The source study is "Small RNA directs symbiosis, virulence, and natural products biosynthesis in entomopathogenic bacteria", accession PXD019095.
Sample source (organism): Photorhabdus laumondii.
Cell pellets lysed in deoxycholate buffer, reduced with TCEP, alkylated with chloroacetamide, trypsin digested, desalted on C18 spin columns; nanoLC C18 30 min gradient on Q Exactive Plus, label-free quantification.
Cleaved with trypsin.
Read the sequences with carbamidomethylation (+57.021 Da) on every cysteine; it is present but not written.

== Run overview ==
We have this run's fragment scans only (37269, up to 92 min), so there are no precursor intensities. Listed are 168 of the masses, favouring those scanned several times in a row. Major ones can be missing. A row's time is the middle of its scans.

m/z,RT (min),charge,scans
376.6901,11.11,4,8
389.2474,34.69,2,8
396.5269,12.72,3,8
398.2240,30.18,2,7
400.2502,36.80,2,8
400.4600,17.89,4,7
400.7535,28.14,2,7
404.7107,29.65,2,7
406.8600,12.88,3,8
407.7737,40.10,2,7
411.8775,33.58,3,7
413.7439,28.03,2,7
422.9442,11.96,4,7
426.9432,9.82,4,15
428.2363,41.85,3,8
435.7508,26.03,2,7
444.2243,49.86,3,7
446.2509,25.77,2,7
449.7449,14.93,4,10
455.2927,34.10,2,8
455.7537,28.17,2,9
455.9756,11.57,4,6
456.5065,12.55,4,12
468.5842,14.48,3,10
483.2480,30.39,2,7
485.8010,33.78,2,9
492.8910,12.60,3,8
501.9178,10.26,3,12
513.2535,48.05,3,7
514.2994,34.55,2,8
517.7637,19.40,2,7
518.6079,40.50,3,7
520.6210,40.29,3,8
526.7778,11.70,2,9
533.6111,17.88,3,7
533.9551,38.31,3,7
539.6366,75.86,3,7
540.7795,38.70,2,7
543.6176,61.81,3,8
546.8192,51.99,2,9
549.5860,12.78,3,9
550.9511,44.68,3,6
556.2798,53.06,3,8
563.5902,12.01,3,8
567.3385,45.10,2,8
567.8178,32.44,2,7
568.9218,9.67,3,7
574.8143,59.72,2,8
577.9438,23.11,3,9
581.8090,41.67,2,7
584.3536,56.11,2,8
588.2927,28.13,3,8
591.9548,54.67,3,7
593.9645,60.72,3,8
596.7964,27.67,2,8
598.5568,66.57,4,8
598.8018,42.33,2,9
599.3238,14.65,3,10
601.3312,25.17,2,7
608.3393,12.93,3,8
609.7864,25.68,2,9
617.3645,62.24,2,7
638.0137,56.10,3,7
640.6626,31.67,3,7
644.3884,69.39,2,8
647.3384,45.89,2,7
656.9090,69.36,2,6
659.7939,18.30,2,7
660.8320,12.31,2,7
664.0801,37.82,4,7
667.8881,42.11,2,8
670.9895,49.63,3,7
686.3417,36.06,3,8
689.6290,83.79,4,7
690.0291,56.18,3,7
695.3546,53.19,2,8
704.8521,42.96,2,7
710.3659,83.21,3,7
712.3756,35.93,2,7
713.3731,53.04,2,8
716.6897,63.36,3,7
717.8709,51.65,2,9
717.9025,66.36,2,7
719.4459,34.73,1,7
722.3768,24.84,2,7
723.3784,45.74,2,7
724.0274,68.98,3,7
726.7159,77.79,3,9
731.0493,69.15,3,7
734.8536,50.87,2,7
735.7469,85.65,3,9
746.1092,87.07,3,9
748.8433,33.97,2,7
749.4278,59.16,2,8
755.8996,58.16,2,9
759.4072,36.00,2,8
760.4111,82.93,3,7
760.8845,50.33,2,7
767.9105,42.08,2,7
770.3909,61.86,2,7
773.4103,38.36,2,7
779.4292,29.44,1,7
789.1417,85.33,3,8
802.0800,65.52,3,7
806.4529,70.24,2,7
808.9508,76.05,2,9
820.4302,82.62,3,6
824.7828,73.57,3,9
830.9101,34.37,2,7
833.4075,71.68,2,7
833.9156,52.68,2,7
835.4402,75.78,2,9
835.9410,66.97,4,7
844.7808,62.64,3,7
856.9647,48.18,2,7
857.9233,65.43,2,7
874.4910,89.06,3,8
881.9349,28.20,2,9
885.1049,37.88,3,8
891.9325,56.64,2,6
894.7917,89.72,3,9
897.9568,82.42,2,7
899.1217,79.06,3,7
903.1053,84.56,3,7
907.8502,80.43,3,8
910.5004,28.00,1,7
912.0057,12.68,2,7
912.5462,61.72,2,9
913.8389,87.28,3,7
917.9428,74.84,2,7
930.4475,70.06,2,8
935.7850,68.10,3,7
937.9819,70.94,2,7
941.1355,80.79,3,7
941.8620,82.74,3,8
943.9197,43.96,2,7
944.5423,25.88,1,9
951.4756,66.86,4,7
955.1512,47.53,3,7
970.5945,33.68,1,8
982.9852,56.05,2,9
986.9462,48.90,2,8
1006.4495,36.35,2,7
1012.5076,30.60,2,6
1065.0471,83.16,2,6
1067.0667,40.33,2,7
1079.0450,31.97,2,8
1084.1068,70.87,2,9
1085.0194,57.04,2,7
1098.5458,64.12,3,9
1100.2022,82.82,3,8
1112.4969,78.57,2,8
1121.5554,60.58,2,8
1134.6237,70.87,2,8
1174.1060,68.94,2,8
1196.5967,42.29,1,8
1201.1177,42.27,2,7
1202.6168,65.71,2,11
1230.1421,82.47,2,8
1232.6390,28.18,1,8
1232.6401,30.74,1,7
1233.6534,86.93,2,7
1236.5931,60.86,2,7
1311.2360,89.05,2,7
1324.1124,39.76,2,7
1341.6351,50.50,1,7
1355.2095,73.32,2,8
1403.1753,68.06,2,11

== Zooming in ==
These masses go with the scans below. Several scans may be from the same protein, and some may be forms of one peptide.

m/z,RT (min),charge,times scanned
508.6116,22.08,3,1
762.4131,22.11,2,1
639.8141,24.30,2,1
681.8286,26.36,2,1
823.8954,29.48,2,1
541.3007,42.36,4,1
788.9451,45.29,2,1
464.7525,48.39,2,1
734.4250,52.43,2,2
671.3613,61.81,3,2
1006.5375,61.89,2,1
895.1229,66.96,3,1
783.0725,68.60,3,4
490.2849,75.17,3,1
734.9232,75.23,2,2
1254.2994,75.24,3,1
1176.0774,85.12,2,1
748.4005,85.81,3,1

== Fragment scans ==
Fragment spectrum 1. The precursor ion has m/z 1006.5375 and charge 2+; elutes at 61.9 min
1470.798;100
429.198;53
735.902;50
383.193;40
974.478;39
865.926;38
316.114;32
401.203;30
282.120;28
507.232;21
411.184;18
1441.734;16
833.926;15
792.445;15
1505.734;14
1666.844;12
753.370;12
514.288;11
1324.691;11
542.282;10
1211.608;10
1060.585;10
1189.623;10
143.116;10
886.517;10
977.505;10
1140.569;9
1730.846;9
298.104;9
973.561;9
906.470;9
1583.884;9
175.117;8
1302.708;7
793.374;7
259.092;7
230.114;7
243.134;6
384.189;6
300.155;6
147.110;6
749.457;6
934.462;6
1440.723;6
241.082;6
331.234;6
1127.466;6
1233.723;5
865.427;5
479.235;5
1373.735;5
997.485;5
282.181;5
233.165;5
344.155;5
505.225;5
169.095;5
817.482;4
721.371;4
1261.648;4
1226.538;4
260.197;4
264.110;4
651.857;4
Peak assignments: y14 at 1470.798, b4 at 429.198, y14^2 at 735.902, b3 at 316.114, a4 at 401.203, b4-H2O at 411.184, y15^2 at 792.445, a5 at 514.288, b5 at 542.282, y10 at 1060.585, y11 at 1189.623, y8 at 886.517, b3-H2O at 298.104, y15 at 1583.884, y12 at 1302.708, b2 at 259.092, int. LE at 243.134, int. EGI at 300.155, y1 at 147.110, y7 at 749.457, b2-H2O at 241.082, y3 at 331.234, y13 at 1373.735, int. IPA at 282.181, int. PA at 169.095, y2 at 260.197, y12^2 at 651.857
Best candidate: EEGIIPALESSHALAYALK
P(correct): 99%

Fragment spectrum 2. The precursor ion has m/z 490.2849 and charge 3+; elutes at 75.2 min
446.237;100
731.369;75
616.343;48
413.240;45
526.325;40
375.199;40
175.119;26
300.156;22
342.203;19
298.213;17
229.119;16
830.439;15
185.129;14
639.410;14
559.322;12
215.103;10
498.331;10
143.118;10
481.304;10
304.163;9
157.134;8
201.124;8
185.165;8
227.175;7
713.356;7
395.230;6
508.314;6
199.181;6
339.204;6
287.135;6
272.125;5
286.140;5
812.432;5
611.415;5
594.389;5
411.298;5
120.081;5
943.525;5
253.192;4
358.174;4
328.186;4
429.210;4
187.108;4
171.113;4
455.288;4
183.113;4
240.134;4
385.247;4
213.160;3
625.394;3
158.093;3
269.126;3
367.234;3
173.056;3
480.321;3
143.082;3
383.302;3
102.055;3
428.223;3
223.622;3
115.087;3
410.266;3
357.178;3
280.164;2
Peak assignments: y4 at 446.237, y7 at 731.369, y6 at 616.343, b4 at 413.240, b5 at 526.325, y3 at 375.199, y1 at 175.119, int. DLA at 300.156, b3 at 342.203, int. LAL at 298.213, b2 at 229.119, y8 at 830.439, int. LA at 185.129, b6 at 639.410, y5 at 559.322, int. VD at 215.103, a5 at 498.331, int. GL-CO at 143.118, y2 at 304.163, int. LA-CO at 157.134, a2 at 201.124, int. LV-CO at 185.165, int. LL at 227.175, y7-H2O at 713.356, b4-H2O at 395.230, b5-H2O at 508.314, int. LL-CO at 199.181, y2-NH3 at 287.135, int. VDG at 272.125, int. DGL at 286.140, y8-H2O at 812.432, a6 at 611.415, int. LALL at 411.298, y9 at 943.525, y3-NH3 at 358.174, int. LVD at 328.186, y4-NH3 at 429.210, int. VD-CO at 187.108, int. GL at 171.113, a4 at 385.247, int. LV at 213.160, y1-NH3 at 158.093, int. DG at 173.056, int. AA at 143.082, imm E at 102.055, y4-H2O at 428.223, y4^2 at 223.622, int. AA-CO at 115.087, int. DGLA at 357.178, y5^2 at 280.164
Best candidate: LDLALLVDGLAAER
P(correct): 99%

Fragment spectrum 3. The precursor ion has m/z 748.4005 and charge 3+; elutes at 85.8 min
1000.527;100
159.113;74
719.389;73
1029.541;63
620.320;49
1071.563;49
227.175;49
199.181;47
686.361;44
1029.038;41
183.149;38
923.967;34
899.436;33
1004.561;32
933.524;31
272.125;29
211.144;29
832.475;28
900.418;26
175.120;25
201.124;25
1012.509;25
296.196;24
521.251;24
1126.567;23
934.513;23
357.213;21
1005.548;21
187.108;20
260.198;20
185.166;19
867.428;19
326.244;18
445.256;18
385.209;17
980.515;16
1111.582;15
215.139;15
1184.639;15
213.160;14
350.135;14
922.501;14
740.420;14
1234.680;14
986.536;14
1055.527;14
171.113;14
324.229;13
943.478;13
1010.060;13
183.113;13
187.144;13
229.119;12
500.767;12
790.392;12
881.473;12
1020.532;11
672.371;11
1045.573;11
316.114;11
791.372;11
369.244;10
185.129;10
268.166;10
Peak assignments: no ion series assigned
Best candidate: unknown

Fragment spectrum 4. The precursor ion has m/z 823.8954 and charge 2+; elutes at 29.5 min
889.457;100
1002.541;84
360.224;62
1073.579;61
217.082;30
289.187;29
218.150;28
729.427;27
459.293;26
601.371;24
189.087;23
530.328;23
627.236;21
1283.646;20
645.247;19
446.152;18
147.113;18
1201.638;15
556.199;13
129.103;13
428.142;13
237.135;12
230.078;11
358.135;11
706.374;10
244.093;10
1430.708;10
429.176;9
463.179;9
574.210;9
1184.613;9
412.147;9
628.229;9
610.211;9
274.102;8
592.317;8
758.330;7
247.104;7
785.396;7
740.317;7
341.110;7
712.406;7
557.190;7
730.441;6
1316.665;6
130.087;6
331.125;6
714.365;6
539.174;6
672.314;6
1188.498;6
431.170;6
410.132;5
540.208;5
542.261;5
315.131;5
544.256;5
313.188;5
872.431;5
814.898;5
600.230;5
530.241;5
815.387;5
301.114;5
Peak assignments: y9 at 889.457, y10 at 1002.541, y4 at 360.224, y11 at 1073.579, b2 at 217.082, y3 at 289.187, y2 at 218.150, y8 at 729.427, y5 at 459.293, y7 at 601.371, a2 at 189.087, y6 at 530.328, b7-H2O at 627.236, b7 at 645.247, b5 at 446.152, y1 at 147.113, y12 at 1201.638, b6-H2O at 556.199, y1-H2O at 129.103, b5-H2O at 428.142, int. GGD at 230.078, int. GGDQ at 358.135, int. DQ at 244.093, y15 at 1430.708, b6 at 574.210, y12-NH3 at 1184.613, b7-H2O isotope at 628.229, b3 at 274.102, b8 at 758.330, b8-H2O at 740.317, y8-NH3 at 712.406, b6-NH3 at 557.190, y8 isotope at 730.441, y13 at 1316.665, y1-NH3 at 130.087, b4 at 331.125, b12 at 1188.498, int. CQAA at 431.170, int. DQA at 315.131, int. QAL at 313.188, y9-NH3 at 872.431, prec-NH3^2 at 815.387, int. GDQ at 301.114
Best candidate: SEGGDQALCQAAVAAAK
P(correct): 99%

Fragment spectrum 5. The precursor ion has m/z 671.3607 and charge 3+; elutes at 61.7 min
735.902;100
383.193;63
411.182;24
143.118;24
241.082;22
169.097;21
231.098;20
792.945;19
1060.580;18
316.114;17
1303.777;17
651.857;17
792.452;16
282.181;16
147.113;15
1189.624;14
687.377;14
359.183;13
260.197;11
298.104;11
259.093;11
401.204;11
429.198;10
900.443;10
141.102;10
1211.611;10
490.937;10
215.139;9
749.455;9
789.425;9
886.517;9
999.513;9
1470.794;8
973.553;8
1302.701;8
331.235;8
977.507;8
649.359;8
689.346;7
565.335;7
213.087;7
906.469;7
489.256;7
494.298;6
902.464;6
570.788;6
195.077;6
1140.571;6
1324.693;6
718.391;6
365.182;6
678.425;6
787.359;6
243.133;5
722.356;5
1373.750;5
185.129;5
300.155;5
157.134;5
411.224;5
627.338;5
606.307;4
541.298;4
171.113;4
Same neutral mass as scan 1, at another charge and at about the same time. Shared peaks include that scan's y8, y10, y11, y12, y12^2, y13, y14 and y14^2.
Peak assignments: y14^2 at 735.902, int. GI-CO at 143.118, b2-H2O at 241.082, int. PA at 169.097, a2 at 231.098, y10 at 1060.580, b3 at 316.114, y12^2 at 651.857, int. IPA at 282.181, y1 at 147.113, y11 at 1189.624, y13^2 at 687.377, y2 at 260.197, b3-H2O at 298.104, b2 at 259.093, a4 at 401.204, b4 at 429.198, int. PA-CO at 141.102, int. LE-CO at 215.139, y7 at 749.455, y8 at 886.517, y14 at 1470.794, y9 at 973.553, y12 at 1302.701, y3 at 331.235, y5 at 565.335, y4 at 494.298, y6 at 678.425, int. LE at 243.133, y13 at 1373.750, int. AL at 185.129, int. EGI at 300.155, int. AL-CO at 157.134, int. PALE at 411.224, int. GI at 171.113
Best candidate: EEGIIPALESSHALAYALK
P(correct): 99%

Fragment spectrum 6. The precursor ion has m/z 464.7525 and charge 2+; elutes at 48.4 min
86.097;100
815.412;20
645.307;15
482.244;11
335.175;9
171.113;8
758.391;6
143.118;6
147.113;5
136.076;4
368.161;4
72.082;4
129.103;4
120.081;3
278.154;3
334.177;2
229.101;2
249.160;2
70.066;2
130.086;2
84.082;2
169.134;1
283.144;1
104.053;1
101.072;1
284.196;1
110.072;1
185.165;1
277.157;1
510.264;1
Peak assignments: imm L/I at 86.097, y7 at 815.412, y5 at 645.307, y4 at 482.244, y3 at 335.175, b2 at 171.113, y6 at 758.391, a2 at 143.118, y1 at 147.113, imm Y at 136.076, int. YFG at 368.161, y1-H2O at 129.103, imm F at 120.081, y2 at 278.154, int. GIY at 334.177, int. IY-CO at 249.160, y1-NH3 at 130.086, imm K-NH3 at 84.082, imm M at 104.053, b3 at 284.196, int. IY at 277.157
Best candidate: LGIYFGMK
P(correct): 99%

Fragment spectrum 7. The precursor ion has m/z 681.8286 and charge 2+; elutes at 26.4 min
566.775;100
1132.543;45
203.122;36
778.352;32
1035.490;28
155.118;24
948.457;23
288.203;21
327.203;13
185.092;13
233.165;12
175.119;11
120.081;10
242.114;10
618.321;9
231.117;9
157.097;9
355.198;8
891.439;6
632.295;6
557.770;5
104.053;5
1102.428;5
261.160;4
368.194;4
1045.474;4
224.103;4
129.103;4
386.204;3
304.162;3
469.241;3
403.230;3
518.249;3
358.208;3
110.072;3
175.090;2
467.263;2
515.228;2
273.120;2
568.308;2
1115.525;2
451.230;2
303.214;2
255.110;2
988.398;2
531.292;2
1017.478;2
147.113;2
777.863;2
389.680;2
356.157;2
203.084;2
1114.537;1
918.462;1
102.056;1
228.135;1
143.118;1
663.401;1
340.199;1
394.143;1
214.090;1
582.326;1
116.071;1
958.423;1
Peak assignments: y10^2 at 566.775, y10 at 1132.543, a2 at 203.122, y6 at 778.352, y9 at 1035.490, y8 at 948.457, int. PS at 185.092, y1 at 175.119, int. PSG at 242.114, y5 at 618.321, b2 at 231.117, int. PS-CO at 157.097, int. PSGI at 355.198, y7 at 891.439, y11^2 at 632.295, y10-H2O^2 at 557.770, imm M at 104.053, int. PSG-H2O at 224.103, y3-NH3 at 386.204, y2 at 304.162, y3 at 403.230, y9^2 at 518.249, int. PSGIC at 515.228, y10-NH3 at 1115.525, y4 at 531.292, y9-H2O at 1017.478, y6^2 at 389.680, y10-H2O at 1114.537, imm E at 102.056, int. QV at 228.135
Best candidate: VMPSGICSQVER
P(correct): 99%

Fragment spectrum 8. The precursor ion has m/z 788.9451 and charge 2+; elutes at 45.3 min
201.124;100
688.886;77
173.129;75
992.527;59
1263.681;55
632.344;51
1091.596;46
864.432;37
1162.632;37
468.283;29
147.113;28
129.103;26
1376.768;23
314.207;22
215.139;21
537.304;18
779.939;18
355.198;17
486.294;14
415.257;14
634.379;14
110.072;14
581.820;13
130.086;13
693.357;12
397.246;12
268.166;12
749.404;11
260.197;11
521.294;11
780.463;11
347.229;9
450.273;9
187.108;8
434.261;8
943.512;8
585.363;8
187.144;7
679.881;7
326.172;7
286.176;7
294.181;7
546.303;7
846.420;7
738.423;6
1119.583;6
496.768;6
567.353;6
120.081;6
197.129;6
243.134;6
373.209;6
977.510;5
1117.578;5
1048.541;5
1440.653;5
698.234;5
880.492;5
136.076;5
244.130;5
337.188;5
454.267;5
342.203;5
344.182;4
Peak assignments: no ion series assigned
Best candidate: no confident match

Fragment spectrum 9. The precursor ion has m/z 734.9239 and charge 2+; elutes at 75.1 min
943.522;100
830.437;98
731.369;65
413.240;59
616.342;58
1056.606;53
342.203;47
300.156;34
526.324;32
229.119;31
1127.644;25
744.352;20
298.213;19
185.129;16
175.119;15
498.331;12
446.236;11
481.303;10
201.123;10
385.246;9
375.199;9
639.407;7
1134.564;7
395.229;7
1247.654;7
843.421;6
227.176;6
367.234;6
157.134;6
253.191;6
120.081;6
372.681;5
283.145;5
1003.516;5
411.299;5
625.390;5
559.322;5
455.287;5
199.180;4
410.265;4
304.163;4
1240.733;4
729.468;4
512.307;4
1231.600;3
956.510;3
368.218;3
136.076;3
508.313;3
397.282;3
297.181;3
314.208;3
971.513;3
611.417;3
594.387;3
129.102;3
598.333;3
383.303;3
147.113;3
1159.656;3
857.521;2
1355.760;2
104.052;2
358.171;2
Same neutral mass as scan 2, in a different charge state and at about the same time. The peaks in common include scan 2's y2, y3, y4, y5, y6, y7, y8 and y9.
Peak assignments: y9 at 943.522, y8 at 830.437, y7 at 731.369, b4 at 413.240, y6 at 616.342, y10 at 1056.606, b3 at 342.203, int. DLA at 300.156, b5 at 526.324, b2 at 229.119, y11 at 1127.644, int. LAL at 298.213, int. LA at 185.129, y1 at 175.119, a5 at 498.331, y4 at 446.236, a2 at 201.123, a4 at 385.246, y3 at 375.199, b6 at 639.407, b4-H2O at 395.229, int. LL at 227.176, int. LA-CO at 157.134, int. LALL at 411.299, y5 at 559.322, int. LL-CO at 199.180, y2 at 304.163, y12 at 1240.733, b5-H2O at 508.313, int. ALLV at 397.282, a3 at 314.208, a6 at 611.417, y6-H2O at 598.333, y13 at 1355.760, y3-NH3 at 358.171
Best candidate: LDLALLVDGLAAER
P(correct): 99%

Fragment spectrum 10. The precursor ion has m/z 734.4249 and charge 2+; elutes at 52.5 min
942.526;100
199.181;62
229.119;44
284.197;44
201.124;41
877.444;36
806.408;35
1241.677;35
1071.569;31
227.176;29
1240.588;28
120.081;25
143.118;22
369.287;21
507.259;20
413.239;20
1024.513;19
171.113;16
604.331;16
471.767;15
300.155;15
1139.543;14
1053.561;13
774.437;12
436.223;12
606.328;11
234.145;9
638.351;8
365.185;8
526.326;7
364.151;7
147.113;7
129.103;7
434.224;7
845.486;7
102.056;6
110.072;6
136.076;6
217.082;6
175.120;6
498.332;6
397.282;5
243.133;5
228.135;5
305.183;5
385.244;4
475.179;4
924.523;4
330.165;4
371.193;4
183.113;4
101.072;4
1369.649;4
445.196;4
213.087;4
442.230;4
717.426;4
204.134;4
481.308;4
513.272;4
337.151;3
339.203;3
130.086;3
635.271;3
Peak assignments: y10 at 942.526, a2 at 199.181, b3 at 284.197, y13 at 1241.677, y11 at 1071.569, b2 at 227.176, int. IG-CO at 143.118, a4 at 369.287, int. IGIE at 413.239, int. IG at 171.113, y6 at 604.331, y10^2 at 471.767, int. GIE at 300.155, y11-H2O at 1053.561, y8 at 774.437, b5 at 526.326, y1 at 147.113, y1-H2O at 129.103, y4 at 434.224, imm E at 102.056, a5 at 498.332, b4 at 397.282, int. IE at 243.133, int. GLG at 228.135, y3 at 305.183, y10-H2O at 924.523, y2 at 204.134, int. PAGL at 339.203, y1-NH3 at 130.086
Best candidate: LIGIEPAGLGIETGK
P(correct): 99%
Likely interfering peptide: VETDFAAEVAAMSK, 2+, precursor 734.85. Ions: b2 at 229.119, y2 at 234.145, b3 at 330.165, y3 at 365.185, y4 at 436.223, b4 at 445.196, y5 at 507.259, y6 at 606.328, y8 at 806.408, y9 at 877.444, y10 at 1024.513, y11 at 1139.543, y12 at 1240.588, y13 at 1369.649

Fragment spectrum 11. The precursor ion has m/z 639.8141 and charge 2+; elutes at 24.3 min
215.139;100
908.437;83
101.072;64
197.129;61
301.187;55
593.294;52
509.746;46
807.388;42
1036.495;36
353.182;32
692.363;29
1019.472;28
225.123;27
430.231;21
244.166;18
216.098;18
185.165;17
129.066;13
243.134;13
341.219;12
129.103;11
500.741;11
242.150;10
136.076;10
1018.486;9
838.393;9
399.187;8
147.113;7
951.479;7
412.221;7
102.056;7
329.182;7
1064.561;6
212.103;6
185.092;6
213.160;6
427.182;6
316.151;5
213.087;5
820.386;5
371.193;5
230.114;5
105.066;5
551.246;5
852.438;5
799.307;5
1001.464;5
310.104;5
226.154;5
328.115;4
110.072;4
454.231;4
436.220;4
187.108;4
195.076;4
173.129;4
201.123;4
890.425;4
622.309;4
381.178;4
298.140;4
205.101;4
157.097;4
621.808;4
Peak assignments: a2 at 215.139, y8 at 908.437, imm Q at 101.072, y3 at 301.187, y5 at 593.294, y9-H2O^2 at 509.746, y7 at 807.388, y9 at 1036.495, b3-H2O at 353.182, y6 at 692.363, y9-NH3 at 1019.472, b2-H2O at 225.123, y4 at 430.231, y2 at 244.166, b2 at 243.134, y1-H2O at 129.103, int. IQ at 242.150, imm Y at 136.076, y9-H2O at 1018.486, y1 at 147.113, y4-H2O at 412.221, a1 at 102.056, int. QT-H2O at 212.103, int. TDV at 316.151, b3 at 371.193, int. QT at 230.114, y2-H2O at 226.154, b4-H2O at 454.231, y8-H2O at 890.425, int. TDV-H2O at 298.140
Best candidate: EIQTDVYEGPK
P(correct): 99%

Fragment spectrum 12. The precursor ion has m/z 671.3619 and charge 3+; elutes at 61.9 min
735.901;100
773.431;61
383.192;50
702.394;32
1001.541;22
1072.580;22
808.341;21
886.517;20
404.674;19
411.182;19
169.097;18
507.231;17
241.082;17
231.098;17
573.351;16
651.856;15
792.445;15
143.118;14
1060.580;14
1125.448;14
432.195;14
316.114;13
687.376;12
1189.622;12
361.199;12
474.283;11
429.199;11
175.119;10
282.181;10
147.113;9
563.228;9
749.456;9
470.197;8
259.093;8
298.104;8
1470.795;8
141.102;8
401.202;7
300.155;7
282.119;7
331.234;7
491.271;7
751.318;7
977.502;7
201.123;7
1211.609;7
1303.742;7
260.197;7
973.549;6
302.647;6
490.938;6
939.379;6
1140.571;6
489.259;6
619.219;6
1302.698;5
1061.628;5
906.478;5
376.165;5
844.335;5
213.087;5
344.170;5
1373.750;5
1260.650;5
Same neutral mass as scan 1, in a different charge state and at about the same time. Recurring here: scan 1's y10, y11, y12, y12^2, y13, y14, y14^2 and y15^2.
Peak assignments: y14^2 at 735.901, y8 at 886.517, b2-H2O at 241.082, a2 at 231.098, y12^2 at 651.856, y15^2 at 792.445, y10 at 1060.580, b3 at 316.114, y13^2 at 687.376, y11 at 1189.622, b4 at 429.199, int. IPA at 282.181, y1 at 147.113, y7 at 749.456, b2 at 259.093, b3-H2O at 298.104, y14 at 1470.795, a4 at 401.202, int. EGI at 300.155, y3 at 331.234, y2 at 260.197, y9 at 973.549, y12 at 1302.698, y13 at 1373.750
Best candidate: EEGIIPALESSHALAYALK
P(correct): 99%
Likely interfering peptide: SGHPGAPM[+15.9949]GMADIAEVLWR, 3+, precursor 670.99. Ions: y1 at 175.119, b3 at 282.119, y2 at 361.199, y3 at 474.283, b6 at 507.231, y4 at 573.351, y5 at 702.394, b8 at 751.318, y6 at 773.431, b9 at 808.341, b10 at 939.379, y8 at 1001.541, y9 at 1072.580, b12 at 1125.448, y11 at 1260.650

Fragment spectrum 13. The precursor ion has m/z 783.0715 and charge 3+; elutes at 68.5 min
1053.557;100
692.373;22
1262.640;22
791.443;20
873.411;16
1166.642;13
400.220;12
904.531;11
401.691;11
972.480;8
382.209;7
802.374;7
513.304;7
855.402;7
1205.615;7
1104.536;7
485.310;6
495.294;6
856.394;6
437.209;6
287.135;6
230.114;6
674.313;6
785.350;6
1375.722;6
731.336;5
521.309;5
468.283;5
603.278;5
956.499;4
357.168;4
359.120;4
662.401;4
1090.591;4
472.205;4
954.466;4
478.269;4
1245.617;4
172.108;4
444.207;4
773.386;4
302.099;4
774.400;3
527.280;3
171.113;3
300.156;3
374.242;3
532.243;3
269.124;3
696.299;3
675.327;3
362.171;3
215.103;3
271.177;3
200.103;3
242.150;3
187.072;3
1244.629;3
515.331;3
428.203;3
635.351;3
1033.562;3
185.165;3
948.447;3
Peak assignments: no ion series assigned
Best candidate: no reliable match

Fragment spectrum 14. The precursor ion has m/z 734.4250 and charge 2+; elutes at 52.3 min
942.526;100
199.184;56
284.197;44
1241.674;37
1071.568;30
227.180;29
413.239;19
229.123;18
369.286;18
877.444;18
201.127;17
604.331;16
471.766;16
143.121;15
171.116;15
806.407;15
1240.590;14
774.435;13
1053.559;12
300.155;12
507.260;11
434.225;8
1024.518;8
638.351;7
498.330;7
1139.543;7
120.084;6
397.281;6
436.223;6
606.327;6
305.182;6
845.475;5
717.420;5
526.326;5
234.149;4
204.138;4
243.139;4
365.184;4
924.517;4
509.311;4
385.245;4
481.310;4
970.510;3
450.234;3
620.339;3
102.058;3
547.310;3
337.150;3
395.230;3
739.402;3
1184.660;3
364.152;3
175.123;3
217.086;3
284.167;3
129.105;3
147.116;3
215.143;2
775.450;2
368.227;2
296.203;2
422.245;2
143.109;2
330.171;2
The same precursor as scan 10 and at about the same time. Shared peaks include that scan's y3, y4, y6, y8, y10, y10^2, y11 and y13.
Peak assignments: y10 at 942.526, b3 at 284.197, y13 at 1241.674, y11 at 1071.568, int. IGIE at 413.239, a4 at 369.286, y6 at 604.331, y10^2 at 471.766, int. IG-CO at 143.121, int. IG at 171.116, y8 at 774.435, y11-H2O at 1053.559, int. GIE at 300.155, y4 at 434.225, a5 at 498.330, b4 at 397.281, y3 at 305.182, y9 at 845.475, y7 at 717.420, b5 at 526.326, int. IE at 243.139, y10-H2O at 924.517, int. PAGLGI at 509.311, imm E at 102.058, y5 at 547.310, y12 at 1184.660, y1-H2O at 129.105, int. IE-CO at 215.143, y8 isotope at 775.450
Best candidate: LIGIEPAGLGIETGK
P(correct): 99%
Likely interfering peptide: VETDFAAEVAAMSK, 2+, precursor 734.85. Ions: y1 at 147.116, b2 at 229.123, y2 at 234.149, b3 at 330.171, y3 at 365.184, y4 at 436.223, y5 at 507.260, y6 at 606.327, y8 at 806.407, y9 at 877.444, y10 at 1024.518, y11 at 1139.543, y12 at 1240.590

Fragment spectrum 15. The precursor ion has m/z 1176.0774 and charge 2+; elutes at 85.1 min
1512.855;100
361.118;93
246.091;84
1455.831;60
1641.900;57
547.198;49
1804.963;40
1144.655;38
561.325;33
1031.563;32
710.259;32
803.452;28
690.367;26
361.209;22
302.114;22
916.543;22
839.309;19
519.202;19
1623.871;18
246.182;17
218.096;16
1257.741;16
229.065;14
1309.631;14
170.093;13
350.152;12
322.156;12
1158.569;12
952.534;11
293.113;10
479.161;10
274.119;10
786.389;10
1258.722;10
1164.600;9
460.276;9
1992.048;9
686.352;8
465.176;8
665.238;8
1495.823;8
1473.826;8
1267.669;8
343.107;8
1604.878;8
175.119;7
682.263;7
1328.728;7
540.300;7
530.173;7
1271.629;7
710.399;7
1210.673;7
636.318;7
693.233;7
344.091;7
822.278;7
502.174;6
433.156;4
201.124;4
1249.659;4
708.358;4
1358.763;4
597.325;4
Peak assignments: y14 at 1512.855, b3 at 361.118, b2 at 246.091, y13 at 1455.831, y15 at 1641.900, b4 at 547.198, y16 at 1804.963, y10 at 1144.655, y5 at 561.325, y9 at 1031.563, b5 at 710.259, y7 at 803.452, y6 at 690.367, y3 at 361.209, int. DW at 302.114, y8 at 916.543, b6 at 839.309, a4 at 519.202, y2 at 246.182, a2 at 218.096, y11 at 1257.741, b2-NH3 at 229.065, int. WY at 350.152, int. WY-CO at 322.156, int. YE at 293.113, int. DW-CO at 274.119, y4 at 460.276, int. DWY at 465.176, y14-NH3 at 1495.823, b3-H2O at 343.107, a5 at 682.263, int. PTLLD at 540.300, b4-NH3 at 530.173, b5-NH3 at 693.233, b3-NH3 at 344.091, b6-NH3 at 822.278, int. MDW at 433.156, int. TV at 201.124
Best candidate: NMDWYEGPTLLDILETVDVK
P(correct): 99%

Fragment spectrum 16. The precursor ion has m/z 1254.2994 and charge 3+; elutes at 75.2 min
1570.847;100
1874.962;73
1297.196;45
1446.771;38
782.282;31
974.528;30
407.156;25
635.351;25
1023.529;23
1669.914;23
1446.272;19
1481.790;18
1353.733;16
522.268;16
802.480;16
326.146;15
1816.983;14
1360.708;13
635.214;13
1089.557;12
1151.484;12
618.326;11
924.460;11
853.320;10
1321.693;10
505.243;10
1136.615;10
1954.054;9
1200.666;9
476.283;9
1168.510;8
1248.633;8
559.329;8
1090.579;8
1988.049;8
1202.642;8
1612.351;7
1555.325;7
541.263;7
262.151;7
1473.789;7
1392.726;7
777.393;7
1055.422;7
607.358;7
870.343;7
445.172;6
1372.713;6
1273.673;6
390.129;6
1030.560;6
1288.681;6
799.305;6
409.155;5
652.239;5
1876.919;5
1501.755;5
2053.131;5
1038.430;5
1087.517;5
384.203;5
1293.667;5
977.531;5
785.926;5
Peak assignments: y15 at 1570.847, y24^2 at 1297.196, y27^2 isotope at 1446.771, b6-NH3 at 782.282, y9 at 974.528, b3 at 407.156, y16 at 1669.914, y27^2 at 1446.272, y28^2 at 1481.790, y25^2 at 1353.733, y7 at 802.480, y17 at 1816.983, y13 at 1360.708, b5-NH3 at 635.214, y10 at 1089.557, b10-NH3 at 1151.484, b7-NH3 at 853.320, y18 at 1954.054, y4 at 476.283, b10 at 1168.510, y11 at 1202.642, y30^2 at 1612.351, y29^2 at 1555.325, int. PTNLD at 541.263, y2 at 262.151, y14 at 1473.789, b9 at 1055.422, b7 at 870.343, y12 at 1273.673, b3-NH3 at 390.129, y24-NH3^2 at 1288.681, b6 at 799.305, int. YMN at 409.155, b5 at 652.239, y19 at 2053.131, b19-NH3^2 at 1087.517, int. VHF at 384.203, y18^2 at 977.531, y15^2 at 785.926
Best candidate: QDYMNFAGQLPTNLDVHFVPISALDGDNIVTISR
P(correct): 99%

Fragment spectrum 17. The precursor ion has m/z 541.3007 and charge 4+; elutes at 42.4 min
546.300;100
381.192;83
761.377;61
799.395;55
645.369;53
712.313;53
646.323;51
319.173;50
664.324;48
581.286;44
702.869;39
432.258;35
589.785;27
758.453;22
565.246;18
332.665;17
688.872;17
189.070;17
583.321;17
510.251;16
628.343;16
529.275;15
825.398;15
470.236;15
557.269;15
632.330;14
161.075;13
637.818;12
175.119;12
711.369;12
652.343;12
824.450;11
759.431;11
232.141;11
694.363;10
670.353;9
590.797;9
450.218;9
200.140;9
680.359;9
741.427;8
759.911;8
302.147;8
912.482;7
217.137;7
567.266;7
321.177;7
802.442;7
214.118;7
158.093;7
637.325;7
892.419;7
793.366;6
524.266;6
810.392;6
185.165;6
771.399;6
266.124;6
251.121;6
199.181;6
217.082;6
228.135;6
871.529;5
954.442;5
Peak assignments: y5 at 546.300, y6 at 645.369, b11^2 at 646.323, y3 at 319.173, b5 at 581.286, b12^2 at 702.869, y4 at 432.258, b10^2 at 589.785, y7 at 758.453, b4 at 510.251, y6-NH3 at 628.343, y5-NH3 at 529.275, b11-NH3^2 at 637.818, y1 at 175.119, int. PDKEQL at 711.369, y2 at 232.141, b12-NH3^2 at 694.363, int. NL-CO at 200.140, y7-NH3 at 741.427, y3-NH3 at 302.147, a2 at 217.137, int. VN at 214.118, y1-NH3 at 158.093, b11-H2O^2 at 637.325, b7 at 793.366, int. HQ at 266.124, int. NL at 228.135, y8 at 871.529
Best candidate: MIHQAPDKEQLLIVNLSGR
P(correct): 99%
Likely interfering peptide: TRPDLSEIFDESSK, 3+, precursor 541.93. Ions: y3 at 321.177, y4 at 450.218, b4 at 470.236, y5 at 565.246, b5 at 583.321, b6 at 670.353, y6 at 712.313, b7 at 799.395, y7 at 825.398, b8 at 912.482, y8 at 954.442

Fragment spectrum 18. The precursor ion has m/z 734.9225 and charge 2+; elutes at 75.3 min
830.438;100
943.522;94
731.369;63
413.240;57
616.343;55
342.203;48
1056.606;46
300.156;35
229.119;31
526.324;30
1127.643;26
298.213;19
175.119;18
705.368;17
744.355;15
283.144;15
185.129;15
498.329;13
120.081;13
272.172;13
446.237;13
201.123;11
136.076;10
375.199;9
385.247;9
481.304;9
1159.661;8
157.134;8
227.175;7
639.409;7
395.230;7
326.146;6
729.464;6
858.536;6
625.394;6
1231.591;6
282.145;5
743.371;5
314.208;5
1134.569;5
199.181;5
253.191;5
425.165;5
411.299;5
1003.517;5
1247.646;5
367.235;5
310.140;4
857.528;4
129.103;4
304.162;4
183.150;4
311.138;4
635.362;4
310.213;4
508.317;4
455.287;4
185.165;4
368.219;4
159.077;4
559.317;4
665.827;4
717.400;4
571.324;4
Same neutral mass as scan 2, at another charge and at about the same time. Shared peaks include that scan's y2, y3, y4, y5, y6, y7, y8 and y9.
Peak assignments: y8 at 830.438, y9 at 943.522, y7 at 731.369, b4 at 413.240, y6 at 616.343, b3 at 342.203, y10 at 1056.606, int. DLA at 300.156, b2 at 229.119, b5 at 526.324, y11 at 1127.643, int. LAL at 298.213, y1 at 175.119, int. LA at 185.129, a5 at 498.329, y4 at 446.237, a2 at 201.123, y3 at 375.199, a4 at 385.247, int. LA-CO at 157.134, int. LL at 227.175, b6 at 639.409, b4-H2O at 395.230, a3 at 314.208, int. LL-CO at 199.181, int. LALL at 411.299, y2 at 304.162, b5-H2O at 508.317, y5 at 559.317
Best candidate: LDLALLVDGLAAER
P(correct): 99%

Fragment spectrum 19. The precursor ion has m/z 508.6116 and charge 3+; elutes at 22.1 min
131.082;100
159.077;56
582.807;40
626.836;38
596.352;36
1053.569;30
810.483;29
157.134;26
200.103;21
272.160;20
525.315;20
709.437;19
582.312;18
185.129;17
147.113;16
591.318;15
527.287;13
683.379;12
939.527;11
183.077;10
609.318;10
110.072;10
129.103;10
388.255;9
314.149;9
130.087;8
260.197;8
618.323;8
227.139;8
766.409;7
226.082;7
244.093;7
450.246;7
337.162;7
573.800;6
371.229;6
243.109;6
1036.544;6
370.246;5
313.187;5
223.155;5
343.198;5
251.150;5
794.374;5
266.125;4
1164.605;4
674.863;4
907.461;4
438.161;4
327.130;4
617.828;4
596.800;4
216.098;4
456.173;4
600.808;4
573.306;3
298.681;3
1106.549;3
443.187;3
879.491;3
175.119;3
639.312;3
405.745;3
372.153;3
Peak assignments: a2 at 131.082, b2 at 159.077, y10-NH3^2 at 582.807, y11^2 at 626.836, y5 at 596.352, y9 at 1053.569, y7 at 810.483, int. AL-CO at 157.134, int. AQ at 200.103, b3 at 272.160, y4 at 525.315, y6 at 709.437, y10-H2O^2 at 582.312, int. AL at 185.129, y1 at 147.113, y10^2 at 591.318, y9^2 at 527.287, y12^2 at 683.379, y8 at 939.527, imm H at 110.072, y1-H2O at 129.103, y3 at 388.255, int. AQN at 314.149, y1-NH3 at 130.087, y2 at 260.197, y11-NH3^2 at 618.323, int. NE-H2O at 226.082, int. NE at 244.093, int. IAHQ at 450.246, int. AHQ at 337.162, y3-NH3 at 371.229, int. QN at 243.109, y9-NH3 at 1036.544, y3-H2O at 370.246, int. LAQ at 313.187, b4 at 343.198, int. HQ at 266.125, y10-NH3 at 1164.605, y12-NH3^2 at 674.863, y11-H2O^2 at 617.828, int. NE-CO at 216.098, y5^2 at 298.681, int. AQNE at 443.187, y7^2 at 405.745, int. QNE at 372.153
Best candidate: SALAQNETIAHQIK
P(correct): 99%

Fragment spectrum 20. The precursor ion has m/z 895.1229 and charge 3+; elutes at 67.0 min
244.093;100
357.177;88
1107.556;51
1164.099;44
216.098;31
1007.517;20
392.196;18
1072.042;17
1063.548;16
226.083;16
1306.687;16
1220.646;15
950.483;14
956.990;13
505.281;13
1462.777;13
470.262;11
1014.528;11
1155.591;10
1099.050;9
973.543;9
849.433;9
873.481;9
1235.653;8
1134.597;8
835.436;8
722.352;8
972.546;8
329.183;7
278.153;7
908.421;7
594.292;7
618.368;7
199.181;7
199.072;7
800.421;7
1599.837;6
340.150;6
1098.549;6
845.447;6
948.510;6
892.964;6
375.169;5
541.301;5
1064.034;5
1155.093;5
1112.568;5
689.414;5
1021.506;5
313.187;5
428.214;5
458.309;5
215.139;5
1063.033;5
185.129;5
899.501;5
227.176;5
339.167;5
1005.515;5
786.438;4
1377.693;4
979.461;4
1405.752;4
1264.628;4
Peak assignments: b2 at 244.093, b3 at 357.177, y22^2 at 1107.556, y23^2 at 1164.099, a2 at 216.098, y20^2 at 1007.517, y3 at 392.196, y21^2 at 1072.042, b2-H2O at 226.083, y12 at 1306.687, y24^2 at 1220.646, y8 at 950.483, y19^2 at 956.990, y4 at 505.281, y14 at 1462.777, b4 at 470.262, y23-NH3^2 at 1155.591, y22-NH3^2 at 1099.050, y7 at 849.433, y11 at 1235.653, y10 at 1134.597, a3 at 329.183, y2 at 278.153, y5 at 618.368, int. II-CO at 199.181, y15^2 at 800.421, y15 at 1599.837, b3-NH3 at 340.150, y22-H2O^2 at 1098.549, y17^2 at 892.964, y3-NH3 at 375.169, b5 at 541.301, y23-H2O^2 at 1155.093, int. LT at 215.139, y21-H2O^2 at 1063.033, int. IA at 185.129, int. II at 227.176, b3-H2O at 339.167, y13 at 1405.752
Best candidate: NEIIAETGAGQHGVATALTCALLNMK
P(correct): 99%

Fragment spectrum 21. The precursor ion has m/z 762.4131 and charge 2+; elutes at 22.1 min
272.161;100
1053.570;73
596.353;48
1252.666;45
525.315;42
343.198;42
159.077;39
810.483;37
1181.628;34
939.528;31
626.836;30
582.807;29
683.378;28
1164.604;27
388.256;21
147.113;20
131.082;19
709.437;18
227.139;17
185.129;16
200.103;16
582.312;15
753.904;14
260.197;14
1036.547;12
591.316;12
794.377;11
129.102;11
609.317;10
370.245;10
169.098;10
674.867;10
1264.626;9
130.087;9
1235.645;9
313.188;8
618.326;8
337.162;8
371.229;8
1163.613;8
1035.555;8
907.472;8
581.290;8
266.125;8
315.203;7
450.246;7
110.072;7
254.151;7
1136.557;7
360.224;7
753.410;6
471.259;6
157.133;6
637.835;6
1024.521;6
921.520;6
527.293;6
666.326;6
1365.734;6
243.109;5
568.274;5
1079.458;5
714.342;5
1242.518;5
Same neutral mass as scan 19, at another charge and at about the same time. Shared peaks include that scan's y6, y7, y8, y9, y9^2, y10^2, y11^2 and y12^2.
Peak assignments: b3 at 272.161, y9 at 1053.570, y5 at 596.353, y11 at 1252.666, y4 at 525.315, b4 at 343.198, b2 at 159.077, y7 at 810.483, y10 at 1181.628, y8 at 939.528, y11^2 at 626.836, y10-NH3^2 at 582.807, y12^2 at 683.378, y10-NH3 at 1164.604, y3 at 388.256, y1 at 147.113, a2 at 131.082, y6 at 709.437, int. AL at 185.129, int. AQ at 200.103, y10-H2O^2 at 582.312, prec-NH3^2 at 753.904, y2 at 260.197, y9-NH3 at 1036.547, y10^2 at 591.316, y1-H2O at 129.102, y3-H2O at 370.245, y12-NH3^2 at 674.867, b12 at 1264.626, y1-NH3 at 130.087, y11-NH3 at 1235.645, int. LAQ at 313.188, y11-NH3^2 at 618.326, int. AHQ at 337.162, y3-NH3 at 371.229, y10-H2O at 1163.613, y9-H2O at 1035.555, int. HQ at 266.125, a4 at 315.203, int. IAHQ at 450.246, imm H at 110.072, b3-H2O at 254.151, prec-H2O^2 at 753.410, b5 at 471.259, int. AL-CO at 157.133, y8-H2O at 921.520, y9^2 at 527.293, int. QN at 243.109, b6-NH3 at 568.274, b7 at 714.342
Best candidate: SALAQNETIAHQIK
P(correct): 99%

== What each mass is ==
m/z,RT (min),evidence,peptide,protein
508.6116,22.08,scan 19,SALAQNETIAHQIK,cysN
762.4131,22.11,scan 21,SALAQNETIAHQIK,cysN
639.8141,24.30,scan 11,EIQTDVYEGPK,cysN
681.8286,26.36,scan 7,VMPSGICSQVER,cysN
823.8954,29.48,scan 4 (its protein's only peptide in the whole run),SEGGDQALCQAAVAAAK,tolA (rests on one peptide)
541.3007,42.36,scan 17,MIHQAPDKEQLLIVNLSGR,trpB
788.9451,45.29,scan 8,unknown,-
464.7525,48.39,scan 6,LGIYFGMK,trpB
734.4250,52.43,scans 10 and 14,LIGIEPAGLGIETGK,trpB
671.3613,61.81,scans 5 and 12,EEGIIPALESSHALAYALK,trpB
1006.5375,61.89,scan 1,EEGIIPALESSHALAYALK,trpB
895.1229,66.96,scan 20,NEIIAETGAGQHGVATALTCALLNMK,trpB
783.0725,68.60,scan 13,unknown,-
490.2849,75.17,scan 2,LDLALLVDGLAAER,cysN
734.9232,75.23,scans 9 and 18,LDLALLVDGLAAER,cysN
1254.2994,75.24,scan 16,QDYMNFAGQLPTNLDVHFVPISALDGDNIVTISR,cysN
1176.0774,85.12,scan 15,NMDWYEGPTLLDILETVDVK,cysN
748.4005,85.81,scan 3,unknown,-

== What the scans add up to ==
- Scans 1, 5, 6, 10, 12, 14, 17 and 20: 5 peptides of Tryptophan synthase beta chain (trpB, Q7N486). These scans cover residues 103-128, 251-265, 275-282 and 341-378 of its 396 residues.
- Scans 2, 7, 9, 11, 15, 16, 18, 19 and 21: 6 peptides of Sulfate adenylyltransferase subunit 1 (cysN, Q7N8L0). These scans cover residues 2-15, 81-94, 190-243, 285-296 and 441-451 of its 480 residues.